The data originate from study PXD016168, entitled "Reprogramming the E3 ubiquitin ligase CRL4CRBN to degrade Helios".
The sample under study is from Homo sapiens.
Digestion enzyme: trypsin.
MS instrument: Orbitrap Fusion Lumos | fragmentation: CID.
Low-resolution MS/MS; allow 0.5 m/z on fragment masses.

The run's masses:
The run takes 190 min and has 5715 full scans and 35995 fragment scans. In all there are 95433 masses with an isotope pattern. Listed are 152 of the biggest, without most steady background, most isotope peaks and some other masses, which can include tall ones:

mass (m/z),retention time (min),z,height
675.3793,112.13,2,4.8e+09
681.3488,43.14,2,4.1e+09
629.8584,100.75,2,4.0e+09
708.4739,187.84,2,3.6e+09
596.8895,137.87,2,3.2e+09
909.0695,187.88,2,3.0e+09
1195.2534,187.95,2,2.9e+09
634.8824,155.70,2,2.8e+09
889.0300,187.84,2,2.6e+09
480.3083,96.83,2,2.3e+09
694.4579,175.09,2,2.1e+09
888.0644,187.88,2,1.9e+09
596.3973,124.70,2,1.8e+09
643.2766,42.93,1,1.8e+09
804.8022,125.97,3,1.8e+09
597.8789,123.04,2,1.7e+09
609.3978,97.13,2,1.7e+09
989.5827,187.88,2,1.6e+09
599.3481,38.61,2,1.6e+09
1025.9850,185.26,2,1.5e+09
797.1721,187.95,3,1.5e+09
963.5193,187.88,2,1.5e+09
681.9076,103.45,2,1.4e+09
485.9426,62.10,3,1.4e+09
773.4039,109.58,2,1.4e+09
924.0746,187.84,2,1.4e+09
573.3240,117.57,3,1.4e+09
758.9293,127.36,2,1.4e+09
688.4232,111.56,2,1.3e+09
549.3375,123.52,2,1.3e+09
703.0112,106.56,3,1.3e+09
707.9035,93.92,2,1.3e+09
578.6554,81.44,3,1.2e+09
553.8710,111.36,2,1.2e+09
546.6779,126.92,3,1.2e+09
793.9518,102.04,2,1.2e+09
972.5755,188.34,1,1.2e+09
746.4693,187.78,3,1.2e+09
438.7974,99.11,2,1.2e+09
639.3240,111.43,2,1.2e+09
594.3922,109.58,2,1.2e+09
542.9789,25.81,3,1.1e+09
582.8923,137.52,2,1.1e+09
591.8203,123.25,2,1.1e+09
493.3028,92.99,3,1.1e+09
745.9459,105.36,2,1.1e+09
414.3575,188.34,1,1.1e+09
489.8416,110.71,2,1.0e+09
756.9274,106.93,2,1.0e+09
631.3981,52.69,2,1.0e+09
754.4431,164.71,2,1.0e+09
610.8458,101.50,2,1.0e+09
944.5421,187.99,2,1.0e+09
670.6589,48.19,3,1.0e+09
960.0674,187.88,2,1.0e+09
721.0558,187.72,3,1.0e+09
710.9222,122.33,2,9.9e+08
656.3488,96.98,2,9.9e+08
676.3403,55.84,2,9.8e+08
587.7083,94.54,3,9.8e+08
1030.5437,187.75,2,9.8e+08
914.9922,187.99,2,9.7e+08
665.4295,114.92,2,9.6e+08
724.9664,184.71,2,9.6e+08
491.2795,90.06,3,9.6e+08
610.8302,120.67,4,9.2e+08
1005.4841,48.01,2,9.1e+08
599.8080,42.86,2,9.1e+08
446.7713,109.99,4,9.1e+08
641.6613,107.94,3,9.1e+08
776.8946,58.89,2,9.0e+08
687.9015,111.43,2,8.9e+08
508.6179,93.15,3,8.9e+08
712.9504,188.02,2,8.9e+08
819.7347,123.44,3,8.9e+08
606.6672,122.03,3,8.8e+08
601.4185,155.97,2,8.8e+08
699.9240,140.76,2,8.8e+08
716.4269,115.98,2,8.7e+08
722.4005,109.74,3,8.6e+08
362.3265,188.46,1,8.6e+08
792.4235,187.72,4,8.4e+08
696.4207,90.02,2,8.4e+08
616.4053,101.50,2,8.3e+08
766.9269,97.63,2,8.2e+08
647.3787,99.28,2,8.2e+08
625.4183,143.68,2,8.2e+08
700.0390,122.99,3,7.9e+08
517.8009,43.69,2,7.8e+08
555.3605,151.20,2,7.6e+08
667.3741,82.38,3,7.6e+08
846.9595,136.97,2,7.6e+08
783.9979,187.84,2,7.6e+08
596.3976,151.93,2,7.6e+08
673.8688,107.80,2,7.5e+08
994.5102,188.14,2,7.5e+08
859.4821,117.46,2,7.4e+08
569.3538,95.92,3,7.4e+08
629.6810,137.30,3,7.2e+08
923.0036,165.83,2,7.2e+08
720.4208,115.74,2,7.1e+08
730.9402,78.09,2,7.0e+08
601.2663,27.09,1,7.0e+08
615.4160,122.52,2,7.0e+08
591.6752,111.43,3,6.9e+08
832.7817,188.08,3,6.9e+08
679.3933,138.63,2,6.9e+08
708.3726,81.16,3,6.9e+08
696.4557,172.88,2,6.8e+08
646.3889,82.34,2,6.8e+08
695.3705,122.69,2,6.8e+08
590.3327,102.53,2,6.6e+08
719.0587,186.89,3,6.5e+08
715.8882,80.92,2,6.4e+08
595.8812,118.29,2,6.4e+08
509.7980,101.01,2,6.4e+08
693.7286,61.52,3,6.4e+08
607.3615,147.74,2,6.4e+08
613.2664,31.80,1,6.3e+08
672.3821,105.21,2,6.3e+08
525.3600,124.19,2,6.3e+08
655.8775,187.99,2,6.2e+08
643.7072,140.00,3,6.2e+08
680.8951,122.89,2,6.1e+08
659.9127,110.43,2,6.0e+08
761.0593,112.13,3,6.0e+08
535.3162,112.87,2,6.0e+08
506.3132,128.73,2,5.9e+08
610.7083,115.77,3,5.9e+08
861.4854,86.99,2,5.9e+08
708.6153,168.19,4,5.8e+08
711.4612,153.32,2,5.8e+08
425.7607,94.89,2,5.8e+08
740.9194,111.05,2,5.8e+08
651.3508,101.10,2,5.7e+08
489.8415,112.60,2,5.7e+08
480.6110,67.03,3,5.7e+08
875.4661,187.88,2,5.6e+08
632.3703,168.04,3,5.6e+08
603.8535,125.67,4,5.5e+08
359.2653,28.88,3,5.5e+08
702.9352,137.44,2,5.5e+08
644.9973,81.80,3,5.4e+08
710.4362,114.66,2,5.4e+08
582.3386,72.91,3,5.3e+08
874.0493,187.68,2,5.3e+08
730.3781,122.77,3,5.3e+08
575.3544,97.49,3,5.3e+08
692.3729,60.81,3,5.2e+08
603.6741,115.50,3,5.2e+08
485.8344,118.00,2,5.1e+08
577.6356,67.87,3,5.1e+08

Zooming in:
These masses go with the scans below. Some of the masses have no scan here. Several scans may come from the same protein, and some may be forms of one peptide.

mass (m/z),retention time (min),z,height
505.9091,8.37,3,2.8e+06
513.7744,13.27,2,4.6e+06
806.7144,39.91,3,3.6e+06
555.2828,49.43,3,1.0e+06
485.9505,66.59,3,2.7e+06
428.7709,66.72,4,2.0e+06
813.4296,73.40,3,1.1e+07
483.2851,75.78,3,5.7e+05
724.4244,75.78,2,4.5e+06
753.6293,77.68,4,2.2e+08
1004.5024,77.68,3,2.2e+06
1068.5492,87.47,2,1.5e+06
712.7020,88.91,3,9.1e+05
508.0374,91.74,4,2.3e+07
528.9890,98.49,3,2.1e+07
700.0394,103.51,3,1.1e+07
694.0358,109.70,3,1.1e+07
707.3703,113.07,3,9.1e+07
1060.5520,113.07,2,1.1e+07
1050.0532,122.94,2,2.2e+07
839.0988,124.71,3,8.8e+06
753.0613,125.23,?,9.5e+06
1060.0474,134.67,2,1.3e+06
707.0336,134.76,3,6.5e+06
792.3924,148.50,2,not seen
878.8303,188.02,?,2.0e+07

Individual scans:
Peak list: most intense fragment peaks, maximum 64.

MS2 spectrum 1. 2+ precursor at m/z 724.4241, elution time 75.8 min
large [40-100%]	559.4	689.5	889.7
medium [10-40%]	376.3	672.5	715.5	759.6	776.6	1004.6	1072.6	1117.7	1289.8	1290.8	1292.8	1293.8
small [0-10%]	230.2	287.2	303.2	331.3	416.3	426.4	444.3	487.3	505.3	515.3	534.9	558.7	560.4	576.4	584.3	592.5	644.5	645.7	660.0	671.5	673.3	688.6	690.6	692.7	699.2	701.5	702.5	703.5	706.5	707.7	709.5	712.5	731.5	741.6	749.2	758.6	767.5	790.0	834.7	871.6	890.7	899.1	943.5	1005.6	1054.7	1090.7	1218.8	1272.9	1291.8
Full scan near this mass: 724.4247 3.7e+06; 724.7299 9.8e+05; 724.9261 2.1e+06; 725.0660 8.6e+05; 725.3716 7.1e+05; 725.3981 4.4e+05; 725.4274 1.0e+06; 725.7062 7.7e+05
Possible peptides:
1. [+229.1629]-TLDLSPSEK[+229.1629] | 99%
Explained peaks:
* 303.2 = a1
* 331.3 = b1
* 376.3 = y1
* 416.3 = a2
* 426.4 = b2-H2O
* 444.3 = b2
* 487.3 = y2-H2O
* 505.3 = y2
* 559.4 = b3
* 560.4 = b3 isotope
* 592.5 = y3
* 644.5 = a4
* 671.5 = y4-H2O
* 672.5 = b4
* 673.3 = b4 isotope
* 689.5 = y4
* 690.6 = y4 isotope
* 715.5 = parent-H2O^2
* 731.5 = a5
* 741.6 = b5-H2O
* 759.6 = b5
* 776.6 = y5
* 871.6 = y6-H2O
* 889.7 = y6
* 890.7 = y6 isotope
* 943.5 = b7
* 1004.6 = y7
* 1005.6 = y7 isotope
* 1054.7 = b8-H2O
* 1072.6 = b8
* 1117.7 = y8

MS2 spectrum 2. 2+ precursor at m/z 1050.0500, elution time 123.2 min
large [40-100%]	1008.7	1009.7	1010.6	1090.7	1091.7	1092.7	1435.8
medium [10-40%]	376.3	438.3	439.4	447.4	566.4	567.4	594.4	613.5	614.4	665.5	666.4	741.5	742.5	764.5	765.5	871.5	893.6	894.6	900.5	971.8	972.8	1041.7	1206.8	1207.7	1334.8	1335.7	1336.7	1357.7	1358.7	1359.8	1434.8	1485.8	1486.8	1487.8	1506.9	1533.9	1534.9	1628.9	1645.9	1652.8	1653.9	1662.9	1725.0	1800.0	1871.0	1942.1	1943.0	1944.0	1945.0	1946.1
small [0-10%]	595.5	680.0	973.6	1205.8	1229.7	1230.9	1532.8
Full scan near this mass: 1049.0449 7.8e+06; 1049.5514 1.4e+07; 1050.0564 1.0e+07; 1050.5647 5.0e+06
Possible peptides:
1. [+229.1629]-AHQ[+0.9840]VVEDGYEFFAK[+229.1629] | 45%
2. something unlisted | 55%
Explained peaks:
* 376.3 = y1
* 438.3 = b2
* 447.4 = y2
* 594.4 = y3
* 595.5 = y3 isotope
* 680.0 = b10^2
* 741.5 = y4
* 765.5 = b5
* 894.6 = b6
* 1009.7 = b7
* 1010.6 = b7 isotope
* 1090.7 = y7
* 1205.8 = y8
* 1229.7 = b9
* 1230.9 = b9 isotope
* 1334.8 = y9
* 1358.7 = b10
* 1359.8 = b10 isotope
* 1532.8 = y11
* 1652.8 = b12

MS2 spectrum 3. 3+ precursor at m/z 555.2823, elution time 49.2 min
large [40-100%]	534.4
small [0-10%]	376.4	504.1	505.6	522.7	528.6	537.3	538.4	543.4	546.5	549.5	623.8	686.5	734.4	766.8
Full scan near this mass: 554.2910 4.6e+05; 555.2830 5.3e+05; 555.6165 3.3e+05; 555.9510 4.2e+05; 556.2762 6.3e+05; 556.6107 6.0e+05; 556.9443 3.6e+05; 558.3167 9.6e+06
Possible peptides: unknown

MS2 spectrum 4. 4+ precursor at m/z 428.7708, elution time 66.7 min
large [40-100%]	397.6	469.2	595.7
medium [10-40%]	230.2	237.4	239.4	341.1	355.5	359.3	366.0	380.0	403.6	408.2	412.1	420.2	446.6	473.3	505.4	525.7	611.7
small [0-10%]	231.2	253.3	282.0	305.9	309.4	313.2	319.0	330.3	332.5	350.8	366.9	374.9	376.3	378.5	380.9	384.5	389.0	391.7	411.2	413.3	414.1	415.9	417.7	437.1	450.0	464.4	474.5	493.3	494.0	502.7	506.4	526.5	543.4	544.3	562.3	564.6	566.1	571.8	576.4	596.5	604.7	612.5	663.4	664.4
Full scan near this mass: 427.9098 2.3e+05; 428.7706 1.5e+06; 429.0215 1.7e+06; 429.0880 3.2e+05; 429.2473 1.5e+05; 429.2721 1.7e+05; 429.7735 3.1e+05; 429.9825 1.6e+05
Possible peptides:
1. K[+229.1629]FGTINIVHPK[+229.1629] | 90%
Explained peaks:
* 237.4 = y2^2
* 330.3 = a1
* 355.5 = y4^2
* 359.3 = y1-NH3
* 376.3 = y1
* 380.0 = b5-H2O^2
* 403.6 = y9^3 or y5-NH3^2
* 412.1 = y5^2
* 469.2 = y6^2
* 473.3 = y2
* 505.4 = b2
* 525.7 = y7^2
* 562.3 = b3
* 604.7 = y9^2
* 663.4 = b4

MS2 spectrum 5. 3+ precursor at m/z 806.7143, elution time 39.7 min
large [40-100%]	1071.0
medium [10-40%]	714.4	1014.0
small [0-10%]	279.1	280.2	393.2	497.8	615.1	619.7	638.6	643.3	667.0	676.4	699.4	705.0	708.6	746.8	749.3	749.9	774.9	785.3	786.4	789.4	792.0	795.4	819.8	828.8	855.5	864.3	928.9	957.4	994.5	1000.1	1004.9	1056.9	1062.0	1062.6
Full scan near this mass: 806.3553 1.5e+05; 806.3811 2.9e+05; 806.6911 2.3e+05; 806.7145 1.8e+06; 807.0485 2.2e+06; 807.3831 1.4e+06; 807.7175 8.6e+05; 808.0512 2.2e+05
Possible peptides:
1. [+229.1629]-TGSGGPGNHPHGPDASAEGLNPY | 90%
Explained peaks:
* 279.1 = y2
* 393.2 = y3
* 714.4 = b21^3
* 928.9 = b18^2

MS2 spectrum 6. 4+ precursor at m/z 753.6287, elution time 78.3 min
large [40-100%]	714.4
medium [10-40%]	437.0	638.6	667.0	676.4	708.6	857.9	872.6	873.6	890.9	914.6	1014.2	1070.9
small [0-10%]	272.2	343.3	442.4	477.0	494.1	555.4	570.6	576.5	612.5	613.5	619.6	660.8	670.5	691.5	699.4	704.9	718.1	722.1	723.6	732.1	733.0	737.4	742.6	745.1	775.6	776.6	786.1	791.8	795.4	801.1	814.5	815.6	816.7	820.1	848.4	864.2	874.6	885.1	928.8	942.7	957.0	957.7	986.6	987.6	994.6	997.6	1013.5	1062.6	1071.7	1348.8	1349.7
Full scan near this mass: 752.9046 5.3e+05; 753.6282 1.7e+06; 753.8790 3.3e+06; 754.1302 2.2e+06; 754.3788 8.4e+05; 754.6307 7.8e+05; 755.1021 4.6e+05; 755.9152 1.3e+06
Relative to scan 5, the neutral mass is about 593.36 Da heavier. Recurring here: that scan's b18^2 and b21^3. Shifted by that mass: that scan's y2 to 872.6 (y8 here), y3 to 986.6 (y9 here).
Possible peptides:
1. [+229.1629]-TGSGGPGNHPHGPDASAEGLNPYGLVAPR | 99%
Explained peaks:
* 272.2 = y2
* 343.3 = y3
* 437.0 = y8^2
* 442.4 = y4
* 612.5 = y6
* 613.5 = y6 isotope
* 638.6 = b19^3
* 676.4 = b20^3
* 714.4 = b21^3
* 775.6 = y7
* 776.6 = y7 isotope
* 857.9 = b25^3
* 872.6 = y8
* 873.6 = y8 isotope
* 890.9 = b26^3
* 914.6 = b27^3
* 928.8 = b18^2
* 957.0 = b19^2
* 986.6 = y9
* 987.6 = y9 isotope
* 994.6 = b9
* 1013.5 = b20^2
* 1070.9 = b21^2

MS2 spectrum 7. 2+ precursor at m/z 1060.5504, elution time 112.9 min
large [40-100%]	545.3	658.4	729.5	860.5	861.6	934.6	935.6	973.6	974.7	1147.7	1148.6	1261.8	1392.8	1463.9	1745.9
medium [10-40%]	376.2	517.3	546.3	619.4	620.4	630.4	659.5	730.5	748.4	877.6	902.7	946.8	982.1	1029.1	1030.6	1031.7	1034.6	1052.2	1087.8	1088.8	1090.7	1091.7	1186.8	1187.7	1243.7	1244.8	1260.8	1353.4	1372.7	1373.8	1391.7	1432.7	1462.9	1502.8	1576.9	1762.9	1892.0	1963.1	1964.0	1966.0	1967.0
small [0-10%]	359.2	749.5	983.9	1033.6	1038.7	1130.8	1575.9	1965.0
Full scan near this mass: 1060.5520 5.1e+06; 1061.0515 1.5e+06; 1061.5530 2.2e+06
Possible peptides:
1. [+229.1629]-EGEIAMLGGVGEENEK[+229.1629] | 99%
Explained peaks:
* 359.2 = b1
* 376.2 = y1
* 517.3 = a3
* 545.3 = b3
* 546.3 = b3 isotope
* 619.4 = y3
* 620.4 = y3 isotope
* 630.4 = a4
* 658.4 = b4
* 659.5 = b4 isotope
* 729.5 = b5
* 748.4 = y4
* 749.5 = y4 isotope
* 860.5 = b6
* 877.6 = y5
* 934.6 = y6
* 973.6 = b7
* 1030.6 = b8
* 1033.6 = y7
* 1087.8 = b9
* 1090.7 = y8
* 1147.7 = y9
* 1186.8 = b10
* 1243.7 = b11
* 1244.8 = b11 isotope
* 1260.8 = y10
* 1372.7 = b12
* 1391.7 = y11
* 1462.9 = y12
* 1575.9 = y13

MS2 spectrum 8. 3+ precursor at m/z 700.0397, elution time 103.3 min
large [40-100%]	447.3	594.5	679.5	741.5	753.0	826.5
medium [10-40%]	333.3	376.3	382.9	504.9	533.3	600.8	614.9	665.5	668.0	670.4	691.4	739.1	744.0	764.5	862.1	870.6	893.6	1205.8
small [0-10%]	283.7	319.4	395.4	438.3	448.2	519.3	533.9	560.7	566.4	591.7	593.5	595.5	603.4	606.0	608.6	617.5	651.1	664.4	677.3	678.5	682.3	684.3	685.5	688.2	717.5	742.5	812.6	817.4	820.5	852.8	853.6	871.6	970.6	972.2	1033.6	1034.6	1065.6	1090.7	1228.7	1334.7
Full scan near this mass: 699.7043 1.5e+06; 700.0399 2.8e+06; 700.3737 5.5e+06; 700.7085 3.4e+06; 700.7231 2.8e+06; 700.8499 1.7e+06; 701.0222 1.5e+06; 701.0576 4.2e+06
Possible peptides:
1. [+229.1629]-AHQVVEDGYEFFAK[+229.1629] | 99%
Explained peaks:
* 283.7 = b3^2
* 333.3 = b4^2
* 376.3 = y1
* 382.9 = b5^2
* 438.3 = b2
* 447.3 = y2
* 448.2 = y2 isotope
* 504.9 = b7^2
* 533.3 = b8^2
* 566.4 = b3
* 594.5 = y3
* 595.5 = y3 isotope
* 603.4 = y8^2
* 606.0 = b9-H2O^2
* 614.9 = b9^2
* 665.5 = b4
* 668.0 = y9^2
* 670.4 = b10-H2O^2
* 679.5 = b10^2
* 717.5 = y10^2
* 741.5 = y4
* 742.5 = y4 isotope
* 744.0 = b11-H2O^2
* 753.0 = b11^2
* 764.5 = b5
* 826.5 = b12^2
* 862.1 = b13^2
* 870.6 = y5
* 871.6 = y5 isotope
* 893.6 = b6
* 1033.6 = y6
* 1034.6 = y6 isotope
* 1065.6 = b8
* 1090.7 = y7
* 1205.8 = y8
* 1228.7 = b9
* 1334.7 = y9

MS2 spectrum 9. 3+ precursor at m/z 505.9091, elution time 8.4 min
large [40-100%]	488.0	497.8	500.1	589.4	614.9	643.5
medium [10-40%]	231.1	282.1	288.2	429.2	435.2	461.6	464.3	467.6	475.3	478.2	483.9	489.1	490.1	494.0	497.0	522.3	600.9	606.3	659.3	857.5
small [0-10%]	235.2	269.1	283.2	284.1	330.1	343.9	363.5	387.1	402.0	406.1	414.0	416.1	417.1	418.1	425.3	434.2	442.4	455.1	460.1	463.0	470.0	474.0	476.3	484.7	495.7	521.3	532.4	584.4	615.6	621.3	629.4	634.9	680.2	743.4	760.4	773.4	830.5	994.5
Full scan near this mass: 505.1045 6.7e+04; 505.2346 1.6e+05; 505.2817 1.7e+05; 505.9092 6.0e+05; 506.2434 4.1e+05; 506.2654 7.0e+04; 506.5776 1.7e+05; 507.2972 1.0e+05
Possible peptides:
1. [+229.1629]-TGSGGPGNHPHGPD | 99%
Explained peaks:
* 231.1 = y2
* 288.2 = y3
* 387.1 = y7^2
* 425.3 = y4
* 429.2 = b8^2
* 461.6 = b13^3
* 464.3 = y9^2
* 475.3 = b3
* 476.3 = b3 isotope
* 483.9 = y10-H2O^2
* 497.8 = b9^2
* 500.1 = parent-H2O^3
* 521.3 = y11^2
* 522.3 = y5
* 532.4 = b4
* 589.4 = b5
* 614.9 = b11^2
* 643.5 = b12^2
* 659.3 = y6
* 743.4 = b7
* 773.4 = y7
* 830.5 = y8
* 857.5 = b8
* 994.5 = b9

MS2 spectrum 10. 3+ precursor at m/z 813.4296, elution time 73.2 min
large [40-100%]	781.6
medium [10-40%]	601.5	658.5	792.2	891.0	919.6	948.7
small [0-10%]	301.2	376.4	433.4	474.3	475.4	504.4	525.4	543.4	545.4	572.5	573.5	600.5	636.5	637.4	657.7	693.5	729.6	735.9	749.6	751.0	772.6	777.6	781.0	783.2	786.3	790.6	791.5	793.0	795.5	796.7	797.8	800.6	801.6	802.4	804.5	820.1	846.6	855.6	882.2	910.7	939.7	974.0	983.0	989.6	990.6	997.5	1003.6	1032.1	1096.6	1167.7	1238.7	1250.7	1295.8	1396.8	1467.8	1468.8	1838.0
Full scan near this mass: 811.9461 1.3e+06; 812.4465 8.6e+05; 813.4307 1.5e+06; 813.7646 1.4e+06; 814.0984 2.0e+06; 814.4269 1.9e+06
Possible peptides:
1. VENSIPAAGETQNVEVAAGPAGK[+229.1629] | 90%
Explained peaks:
* 301.2 = y4^2
* 376.4 = y1
* 433.4 = y2
* 504.4 = y3
* 525.4 = b5-H2O
* 543.4 = b5
* 601.5 = y4
* 658.5 = y5
* 729.6 = y6
* 792.2 = y14-NH3^2
* 846.6 = b17-H2O^2
* 855.6 = b17^2 or y16-H2O^2
* 882.2 = b18-H2O^2
* 891.0 = b18^2 or y17-H2O^2
* 910.7 = b19-H2O^2
* 919.6 = b19^2
* 939.7 = y18-H2O^2
* 948.7 = y18^2
* 1003.6 = b21^2
* 1032.1 = b22^2
* 1096.6 = y21-H2O^2
* 1838.0 = b19

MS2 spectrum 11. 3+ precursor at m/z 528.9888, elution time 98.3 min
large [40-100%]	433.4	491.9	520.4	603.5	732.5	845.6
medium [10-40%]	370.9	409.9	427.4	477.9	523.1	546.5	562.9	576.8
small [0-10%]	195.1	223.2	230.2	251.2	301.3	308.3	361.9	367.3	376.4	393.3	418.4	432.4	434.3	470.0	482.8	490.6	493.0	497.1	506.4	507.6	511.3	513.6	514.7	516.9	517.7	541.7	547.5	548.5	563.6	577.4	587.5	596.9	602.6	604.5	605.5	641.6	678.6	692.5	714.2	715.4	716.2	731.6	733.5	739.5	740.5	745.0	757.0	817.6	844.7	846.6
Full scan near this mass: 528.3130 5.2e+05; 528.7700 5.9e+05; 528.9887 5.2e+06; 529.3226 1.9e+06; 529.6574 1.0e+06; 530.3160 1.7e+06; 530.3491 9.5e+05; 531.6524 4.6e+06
Possible peptides:
1. [+229.1629]-YPIELHGIGK[+229.1629] | 99%
Explained peaks:
* 370.9 = y5^2
* 376.4 = y1
* 393.3 = b1
* 427.4 = y6^2
* 433.4 = y2
* 434.3 = y2 isotope
* 491.9 = y7^2 or b6^2
* 520.4 = b7^2
* 523.1 = parent-H2O^3
* 546.5 = y3
* 547.5 = y3 isotope
* 576.8 = b8^2
* 603.5 = y4 or b3
* 732.5 = b4
* 733.5 = b4 isotope
* 740.5 = y5
* 845.6 = b5
* 846.6 = b5 isotope

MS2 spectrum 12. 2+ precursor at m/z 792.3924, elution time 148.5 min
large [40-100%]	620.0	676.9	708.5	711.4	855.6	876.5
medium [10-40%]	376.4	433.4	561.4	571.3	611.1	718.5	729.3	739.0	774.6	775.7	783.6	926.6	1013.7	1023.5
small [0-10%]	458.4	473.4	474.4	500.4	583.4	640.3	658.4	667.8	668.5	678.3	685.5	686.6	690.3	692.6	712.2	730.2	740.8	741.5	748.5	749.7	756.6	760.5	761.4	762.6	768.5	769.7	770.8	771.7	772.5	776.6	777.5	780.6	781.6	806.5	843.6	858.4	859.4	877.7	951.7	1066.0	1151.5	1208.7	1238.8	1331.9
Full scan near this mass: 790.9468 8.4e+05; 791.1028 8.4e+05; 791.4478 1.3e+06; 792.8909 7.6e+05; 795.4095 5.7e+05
Possible peptides: no confident match

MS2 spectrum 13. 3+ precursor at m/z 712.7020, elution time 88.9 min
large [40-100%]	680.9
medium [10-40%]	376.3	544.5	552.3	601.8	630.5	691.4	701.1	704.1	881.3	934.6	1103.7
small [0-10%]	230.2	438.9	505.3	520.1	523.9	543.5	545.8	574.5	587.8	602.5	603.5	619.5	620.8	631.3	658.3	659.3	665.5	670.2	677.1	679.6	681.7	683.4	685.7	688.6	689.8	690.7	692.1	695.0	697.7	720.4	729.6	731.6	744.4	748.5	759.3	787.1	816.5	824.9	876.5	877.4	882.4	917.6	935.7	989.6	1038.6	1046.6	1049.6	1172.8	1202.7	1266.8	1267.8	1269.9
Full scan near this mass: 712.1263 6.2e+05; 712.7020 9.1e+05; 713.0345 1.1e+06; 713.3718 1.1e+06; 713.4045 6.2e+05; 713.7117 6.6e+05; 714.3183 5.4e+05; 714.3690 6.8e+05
Against scan 7, the neutral mass is about 16.00 Da heavier. Shared peaks include scan 7's b5, y1, y3, y4 and y6. Moved by the same mass: that scan's b6 to 876.5, b7 to 989.6, b8 to 1046.6, b9 to 1103.7, b10 to 1202.7.
Possible peptides:
1. [+229.1629]-EGEIAM[+15.9949]LGGVGEENEK[+229.1629] | 99%
Explained peaks:
* 376.3 = y1
* 505.3 = y2
* 523.9 = b8^2
* 545.8 = y8^2
* 552.3 = b9^2
* 574.5 = y9^2
* 601.8 = b10^2
* 619.5 = y3
* 630.5 = b11^2 or a4
* 695.0 = b12^2
* 729.6 = b5
* 748.5 = y4
* 816.5 = b14^2
* 876.5 = b6
* 881.3 = b15^2 or y15-NH3^2
* 934.6 = y6
* 935.7 = y6 isotope
* 989.6 = b7
* 1046.6 = b8
* 1103.7 = b9
* 1202.7 = b10

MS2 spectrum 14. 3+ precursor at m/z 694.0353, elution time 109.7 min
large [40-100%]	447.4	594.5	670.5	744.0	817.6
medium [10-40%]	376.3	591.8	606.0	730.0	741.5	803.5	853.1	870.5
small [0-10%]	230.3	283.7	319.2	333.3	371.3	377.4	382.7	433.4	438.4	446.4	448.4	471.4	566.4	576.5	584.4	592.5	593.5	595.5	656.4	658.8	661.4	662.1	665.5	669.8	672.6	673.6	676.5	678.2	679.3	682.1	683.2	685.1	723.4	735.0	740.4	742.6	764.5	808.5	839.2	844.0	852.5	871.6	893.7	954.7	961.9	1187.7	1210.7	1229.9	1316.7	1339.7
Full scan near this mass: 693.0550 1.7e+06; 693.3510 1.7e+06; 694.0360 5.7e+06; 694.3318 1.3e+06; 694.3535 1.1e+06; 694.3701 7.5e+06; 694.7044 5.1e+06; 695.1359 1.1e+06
Against scan 8, the neutral mass is about 18.01 Da lighter. The peaks in common include scan 8's b4^2, b5, b5^2, y1, y2, y3, y4 and y5. Shifted by that mass, divided by the ion's charge: that scan's b9 to 1210.7, b9^2 to 606.0, b10^2 to 670.5, b11^2 to 744.0, b12^2 to 817.6.
Possible peptides:
1. [+229.1629]-AHQVVED[-18.0106]GYEFFAK[+229.1629] | 80%
2. something unlisted | 20%
Explained peaks:
* 333.3 = b4^2
* 376.3 = y1
* 377.4 = y1 isotope
* 382.7 = b5^2
* 447.4 = y2
* 448.4 = y2 isotope
* 594.5 = y3
* 595.5 = y3 isotope
* 606.0 = b9^2
* 665.5 = b4
* 670.5 = b10^2
* 735.0 = b11-H2O^2
* 741.5 = y4
* 742.6 = y4 isotope
* 744.0 = b11^2
* 764.5 = b5
* 808.5 = b12-H2O^2
* 817.6 = b12^2
* 853.1 = b13^2
* 870.5 = y5
* 871.6 = y5 isotope
* 1187.7 = y8
* 1210.7 = b9
* 1316.7 = y9
* 1339.7 = b10

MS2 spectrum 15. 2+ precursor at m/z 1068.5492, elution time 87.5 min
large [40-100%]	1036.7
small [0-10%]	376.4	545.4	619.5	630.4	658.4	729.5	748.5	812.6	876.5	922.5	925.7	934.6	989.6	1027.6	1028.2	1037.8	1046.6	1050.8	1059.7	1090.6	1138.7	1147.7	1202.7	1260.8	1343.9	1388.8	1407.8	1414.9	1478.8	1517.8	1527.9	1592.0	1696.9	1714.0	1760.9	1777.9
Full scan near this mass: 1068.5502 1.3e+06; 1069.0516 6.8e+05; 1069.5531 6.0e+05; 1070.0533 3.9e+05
Same neutral mass as scan 13, in a different charge state. Recurring here: that scan's b6, b7, b8, b10, y1, y3, y4 and y6.
Possible peptides:
1. [+229.1629]-EGEIAM[+15.9949]LGGVGEENEK[+229.1629] | 99%
Explained peaks:
* 376.4 = y1
* 545.4 = b3
* 619.5 = y3
* 658.4 = b4
* 729.5 = b5
* 748.5 = y4
* 876.5 = b6
* 934.6 = y6
* 989.6 = b7
* 1046.6 = b8
* 1090.6 = y8
* 1147.7 = y9
* 1202.7 = b10
* 1260.8 = y10
* 1388.8 = b12
* 1478.8 = y12
* 1517.8 = b13

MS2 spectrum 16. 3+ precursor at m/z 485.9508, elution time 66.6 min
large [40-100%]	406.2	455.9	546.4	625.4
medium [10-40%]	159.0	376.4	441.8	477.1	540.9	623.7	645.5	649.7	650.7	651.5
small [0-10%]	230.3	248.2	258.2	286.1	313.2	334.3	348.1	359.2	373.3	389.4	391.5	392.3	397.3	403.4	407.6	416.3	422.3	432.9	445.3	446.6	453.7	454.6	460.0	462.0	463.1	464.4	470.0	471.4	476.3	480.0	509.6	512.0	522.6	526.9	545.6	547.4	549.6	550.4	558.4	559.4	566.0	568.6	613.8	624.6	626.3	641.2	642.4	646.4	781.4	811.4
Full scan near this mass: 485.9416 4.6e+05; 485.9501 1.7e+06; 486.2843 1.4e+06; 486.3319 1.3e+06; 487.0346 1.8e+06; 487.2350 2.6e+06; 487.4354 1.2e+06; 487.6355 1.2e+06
Possible peptides:
1. [+229.1629]-EEHWVGLK[+229.1629] | 98%
Explained peaks:
* 159.0 = W immonium
* 376.4 = y1
* 406.2 = b4^2
* 455.9 = b5^2
* 480.0 = parent-H2O^3
* 540.9 = b7^2
* 546.4 = y3
* 547.4 = y3 isotope
* 625.4 = b3
* 626.3 = b3 isotope
* 645.5 = y4
* 646.4 = y4 isotope
* 811.4 = b4

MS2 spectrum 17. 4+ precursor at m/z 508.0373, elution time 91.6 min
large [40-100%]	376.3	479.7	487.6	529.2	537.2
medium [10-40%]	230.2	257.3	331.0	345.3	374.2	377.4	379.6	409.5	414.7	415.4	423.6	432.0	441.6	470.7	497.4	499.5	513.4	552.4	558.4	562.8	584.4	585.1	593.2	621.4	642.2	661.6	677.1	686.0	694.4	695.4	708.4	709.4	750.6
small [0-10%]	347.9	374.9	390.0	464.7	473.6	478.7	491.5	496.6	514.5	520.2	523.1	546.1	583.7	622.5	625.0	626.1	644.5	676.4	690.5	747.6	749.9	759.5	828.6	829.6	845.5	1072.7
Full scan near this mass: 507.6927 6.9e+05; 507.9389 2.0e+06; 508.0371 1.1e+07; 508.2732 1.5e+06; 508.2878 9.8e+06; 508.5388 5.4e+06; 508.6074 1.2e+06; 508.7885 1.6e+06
Possible peptides:
1. [+229.1629]-DYLSHQVPISFHK[+229.1629] | 99%
Explained peaks:
* 257.3 = y2^2
* 331.0 = y3^2
* 345.3 = b1
* 374.2 = y4^2
* 376.3 = y1
* 377.4 = y1 isotope
* 423.6 = b5^2
* 441.6 = y9^3
* 479.7 = y6^2
* 487.6 = b6^2
* 513.4 = y2
* 514.5 = y2 isotope
* 529.2 = y7^2
* 537.2 = b7^2
* 593.2 = y8^2 or a3
* 621.4 = b3
* 622.5 = b3 isotope
* 642.2 = b9^2
* 661.6 = y9^2
* 676.4 = b10-H2O^2
* 690.5 = b4-H2O
* 708.4 = b4
* 709.4 = b4 isotope
* 747.6 = y4
* 749.9 = b11-H2O^2
* 845.5 = b5
* 1072.7 = b7

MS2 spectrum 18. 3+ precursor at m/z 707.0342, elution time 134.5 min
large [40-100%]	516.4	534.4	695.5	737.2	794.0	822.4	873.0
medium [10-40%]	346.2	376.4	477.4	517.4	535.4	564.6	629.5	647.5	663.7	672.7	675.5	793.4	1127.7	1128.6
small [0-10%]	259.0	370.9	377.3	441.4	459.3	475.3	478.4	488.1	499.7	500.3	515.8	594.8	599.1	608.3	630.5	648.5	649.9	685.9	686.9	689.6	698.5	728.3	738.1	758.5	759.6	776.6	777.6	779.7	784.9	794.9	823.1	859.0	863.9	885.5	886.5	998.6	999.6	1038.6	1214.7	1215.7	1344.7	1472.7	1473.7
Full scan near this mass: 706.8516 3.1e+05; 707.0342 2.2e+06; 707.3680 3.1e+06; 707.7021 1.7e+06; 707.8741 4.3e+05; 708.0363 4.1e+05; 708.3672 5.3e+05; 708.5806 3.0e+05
Possible peptides:
1. [+229.1629]-YEDTFLESEEIGTK[+229.1629] | 99%
Explained peaks:
* 376.4 = y1
* 377.3 = y1 isotope
* 459.3 = y2-H2O
* 477.4 = y2
* 478.4 = y2 isotope
* 516.4 = y3-H2O
* 534.4 = y3
* 535.4 = y3 isotope
* 564.6 = b7^2
* 599.1 = b8-H2O^2
* 629.5 = y4-H2O
* 647.5 = y4
* 648.5 = y4 isotope
* 663.7 = b9-H2O^2
* 672.7 = b9^2
* 737.2 = b10^2
* 758.5 = y5-H2O
* 776.6 = y5
* 793.4 = b11^2
* 885.5 = b5
* 998.6 = b6
* 1127.7 = b7
* 1214.7 = b8
* 1472.7 = b10

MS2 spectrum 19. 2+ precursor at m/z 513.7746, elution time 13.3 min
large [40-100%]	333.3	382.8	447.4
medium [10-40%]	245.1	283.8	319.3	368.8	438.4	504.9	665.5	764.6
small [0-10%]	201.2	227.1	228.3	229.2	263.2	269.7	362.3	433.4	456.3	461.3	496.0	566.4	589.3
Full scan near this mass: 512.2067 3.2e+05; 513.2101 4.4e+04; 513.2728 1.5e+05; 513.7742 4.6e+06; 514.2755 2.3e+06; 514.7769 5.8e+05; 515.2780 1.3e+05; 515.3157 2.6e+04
Compared with scan 8, the neutral mass is about 1071.56 Da lighter. Shared peaks include scan 8's b2, b3, b4, b4^2, b5 and b5^2. Shifted by that mass: scan 8's y9 to 263.2 (y2 here).
Possible peptides:
1. [+229.1629]-AHQVVED | 99%
Explained peaks:
* 245.1 = y2-H2O
* 263.2 = y2
* 333.3 = b4^2
* 362.3 = y3
* 382.8 = b5^2
* 438.4 = b2
* 447.4 = b6^2
* 461.3 = y4
* 504.9 = parent-H2O^2
* 566.4 = b3
* 589.3 = y5
* 665.5 = b4
* 764.6 = b5

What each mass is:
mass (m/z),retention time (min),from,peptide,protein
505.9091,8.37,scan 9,[+229.1629]-TGSGGPGNHPHGPD,FERMT3
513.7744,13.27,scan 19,[+229.1629]-AHQVVED,PPP1CB (or a close relative)
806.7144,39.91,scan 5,[+229.1629]-TGSGGPGNHPHGPDASAEGLNPY,FERMT3
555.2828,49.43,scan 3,not assigned,-
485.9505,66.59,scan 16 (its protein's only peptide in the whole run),[+229.1629]-EEHWVGLK[+229.1629],CD69 (rests on one peptide)
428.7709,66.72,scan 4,K[+229.1629]FGTINIVHPK[+229.1629],PSAT1
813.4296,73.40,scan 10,VENSIPAAGETQNVEVAAGPAGK[+229.1629],SART3
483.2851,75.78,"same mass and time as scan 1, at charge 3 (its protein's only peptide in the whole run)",[+229.1629]-TLDLSPSEK[+229.1629],SPINDOC (rests on one peptide)
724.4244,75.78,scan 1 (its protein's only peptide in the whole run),[+229.1629]-TLDLSPSEK[+229.1629],SPINDOC (rests on one peptide)
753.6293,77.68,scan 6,[+229.1629]-TGSGGPGNHPHGPDASAEGLNPYGLVAPR,FERMT3
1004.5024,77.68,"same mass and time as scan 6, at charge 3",[+229.1629]-TGSGGPGNHPHGPDASAEGLNPYGLVAPR,FERMT3
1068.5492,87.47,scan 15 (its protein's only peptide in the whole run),[+229.1629]-EGEIAM[+15.9949]LGGVGEENEK[+229.1629],CRLF3 (rests on one peptide)
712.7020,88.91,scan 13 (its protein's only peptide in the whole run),[+229.1629]-EGEIAM[+15.9949]LGGVGEENEK[+229.1629],CRLF3 (rests on one peptide)
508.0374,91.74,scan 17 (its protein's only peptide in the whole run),[+229.1629]-DYLSHQVPISFHK[+229.1629],B3GLCT (rests on one peptide)
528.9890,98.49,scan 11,[+229.1629]-YPIELHGIGK[+229.1629],MBD4
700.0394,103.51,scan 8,[+229.1629]-AHQVVEDGYEFFAK[+229.1629],PPP1CB (or a close relative)
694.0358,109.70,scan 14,[+229.1629]-AHQVVED[-18.0106]GYEFFAK[+229.1629] (uncertain),"PPP1CB (or a close relative), if the peptide is right"
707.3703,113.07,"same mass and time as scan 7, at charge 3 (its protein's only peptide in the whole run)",[+229.1629]-EGEIAMLGGVGEENEK[+229.1629],CRLF3 (rests on one peptide)
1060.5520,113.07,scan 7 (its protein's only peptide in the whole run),[+229.1629]-EGEIAMLGGVGEENEK[+229.1629],CRLF3 (rests on one peptide)
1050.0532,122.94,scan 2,[+229.1629]-AHQ[+0.9840]VVEDGYEFFAK[+229.1629] (only a guess),"PPP1CB (or a close relative), if the peptide is right"
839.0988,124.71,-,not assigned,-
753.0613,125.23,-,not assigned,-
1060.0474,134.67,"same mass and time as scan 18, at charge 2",[+229.1629]-YEDTFLESEEIGTK[+229.1629],MBD4
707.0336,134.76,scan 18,[+229.1629]-YEDTFLESEEIGTK[+229.1629],MBD4
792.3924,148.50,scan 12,not assigned,-
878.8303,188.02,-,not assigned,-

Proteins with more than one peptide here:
- Scans 5, 6 and 9: 3 peptides of Fermitin family homolog 3 (FERMT3, Q86UX7). These scans cover residues 482-510 of its 667 residues.
- Scans 8 and 19: 2 peptides of Serine/threonine-protein phosphatase PP1-beta catalytic subunit (PPP1CB, P62140). These scans cover residues 246-259 of its 327 residues. Each could also come from a close relative. Scans 2 and 14 may belong here too.
- Scans 11 and 18: 2 peptides of Methyl-CpG-binding domain protein 4 (MBD4, O95243). These scans cover residues 348-361 and 530-539 of its 580 residues.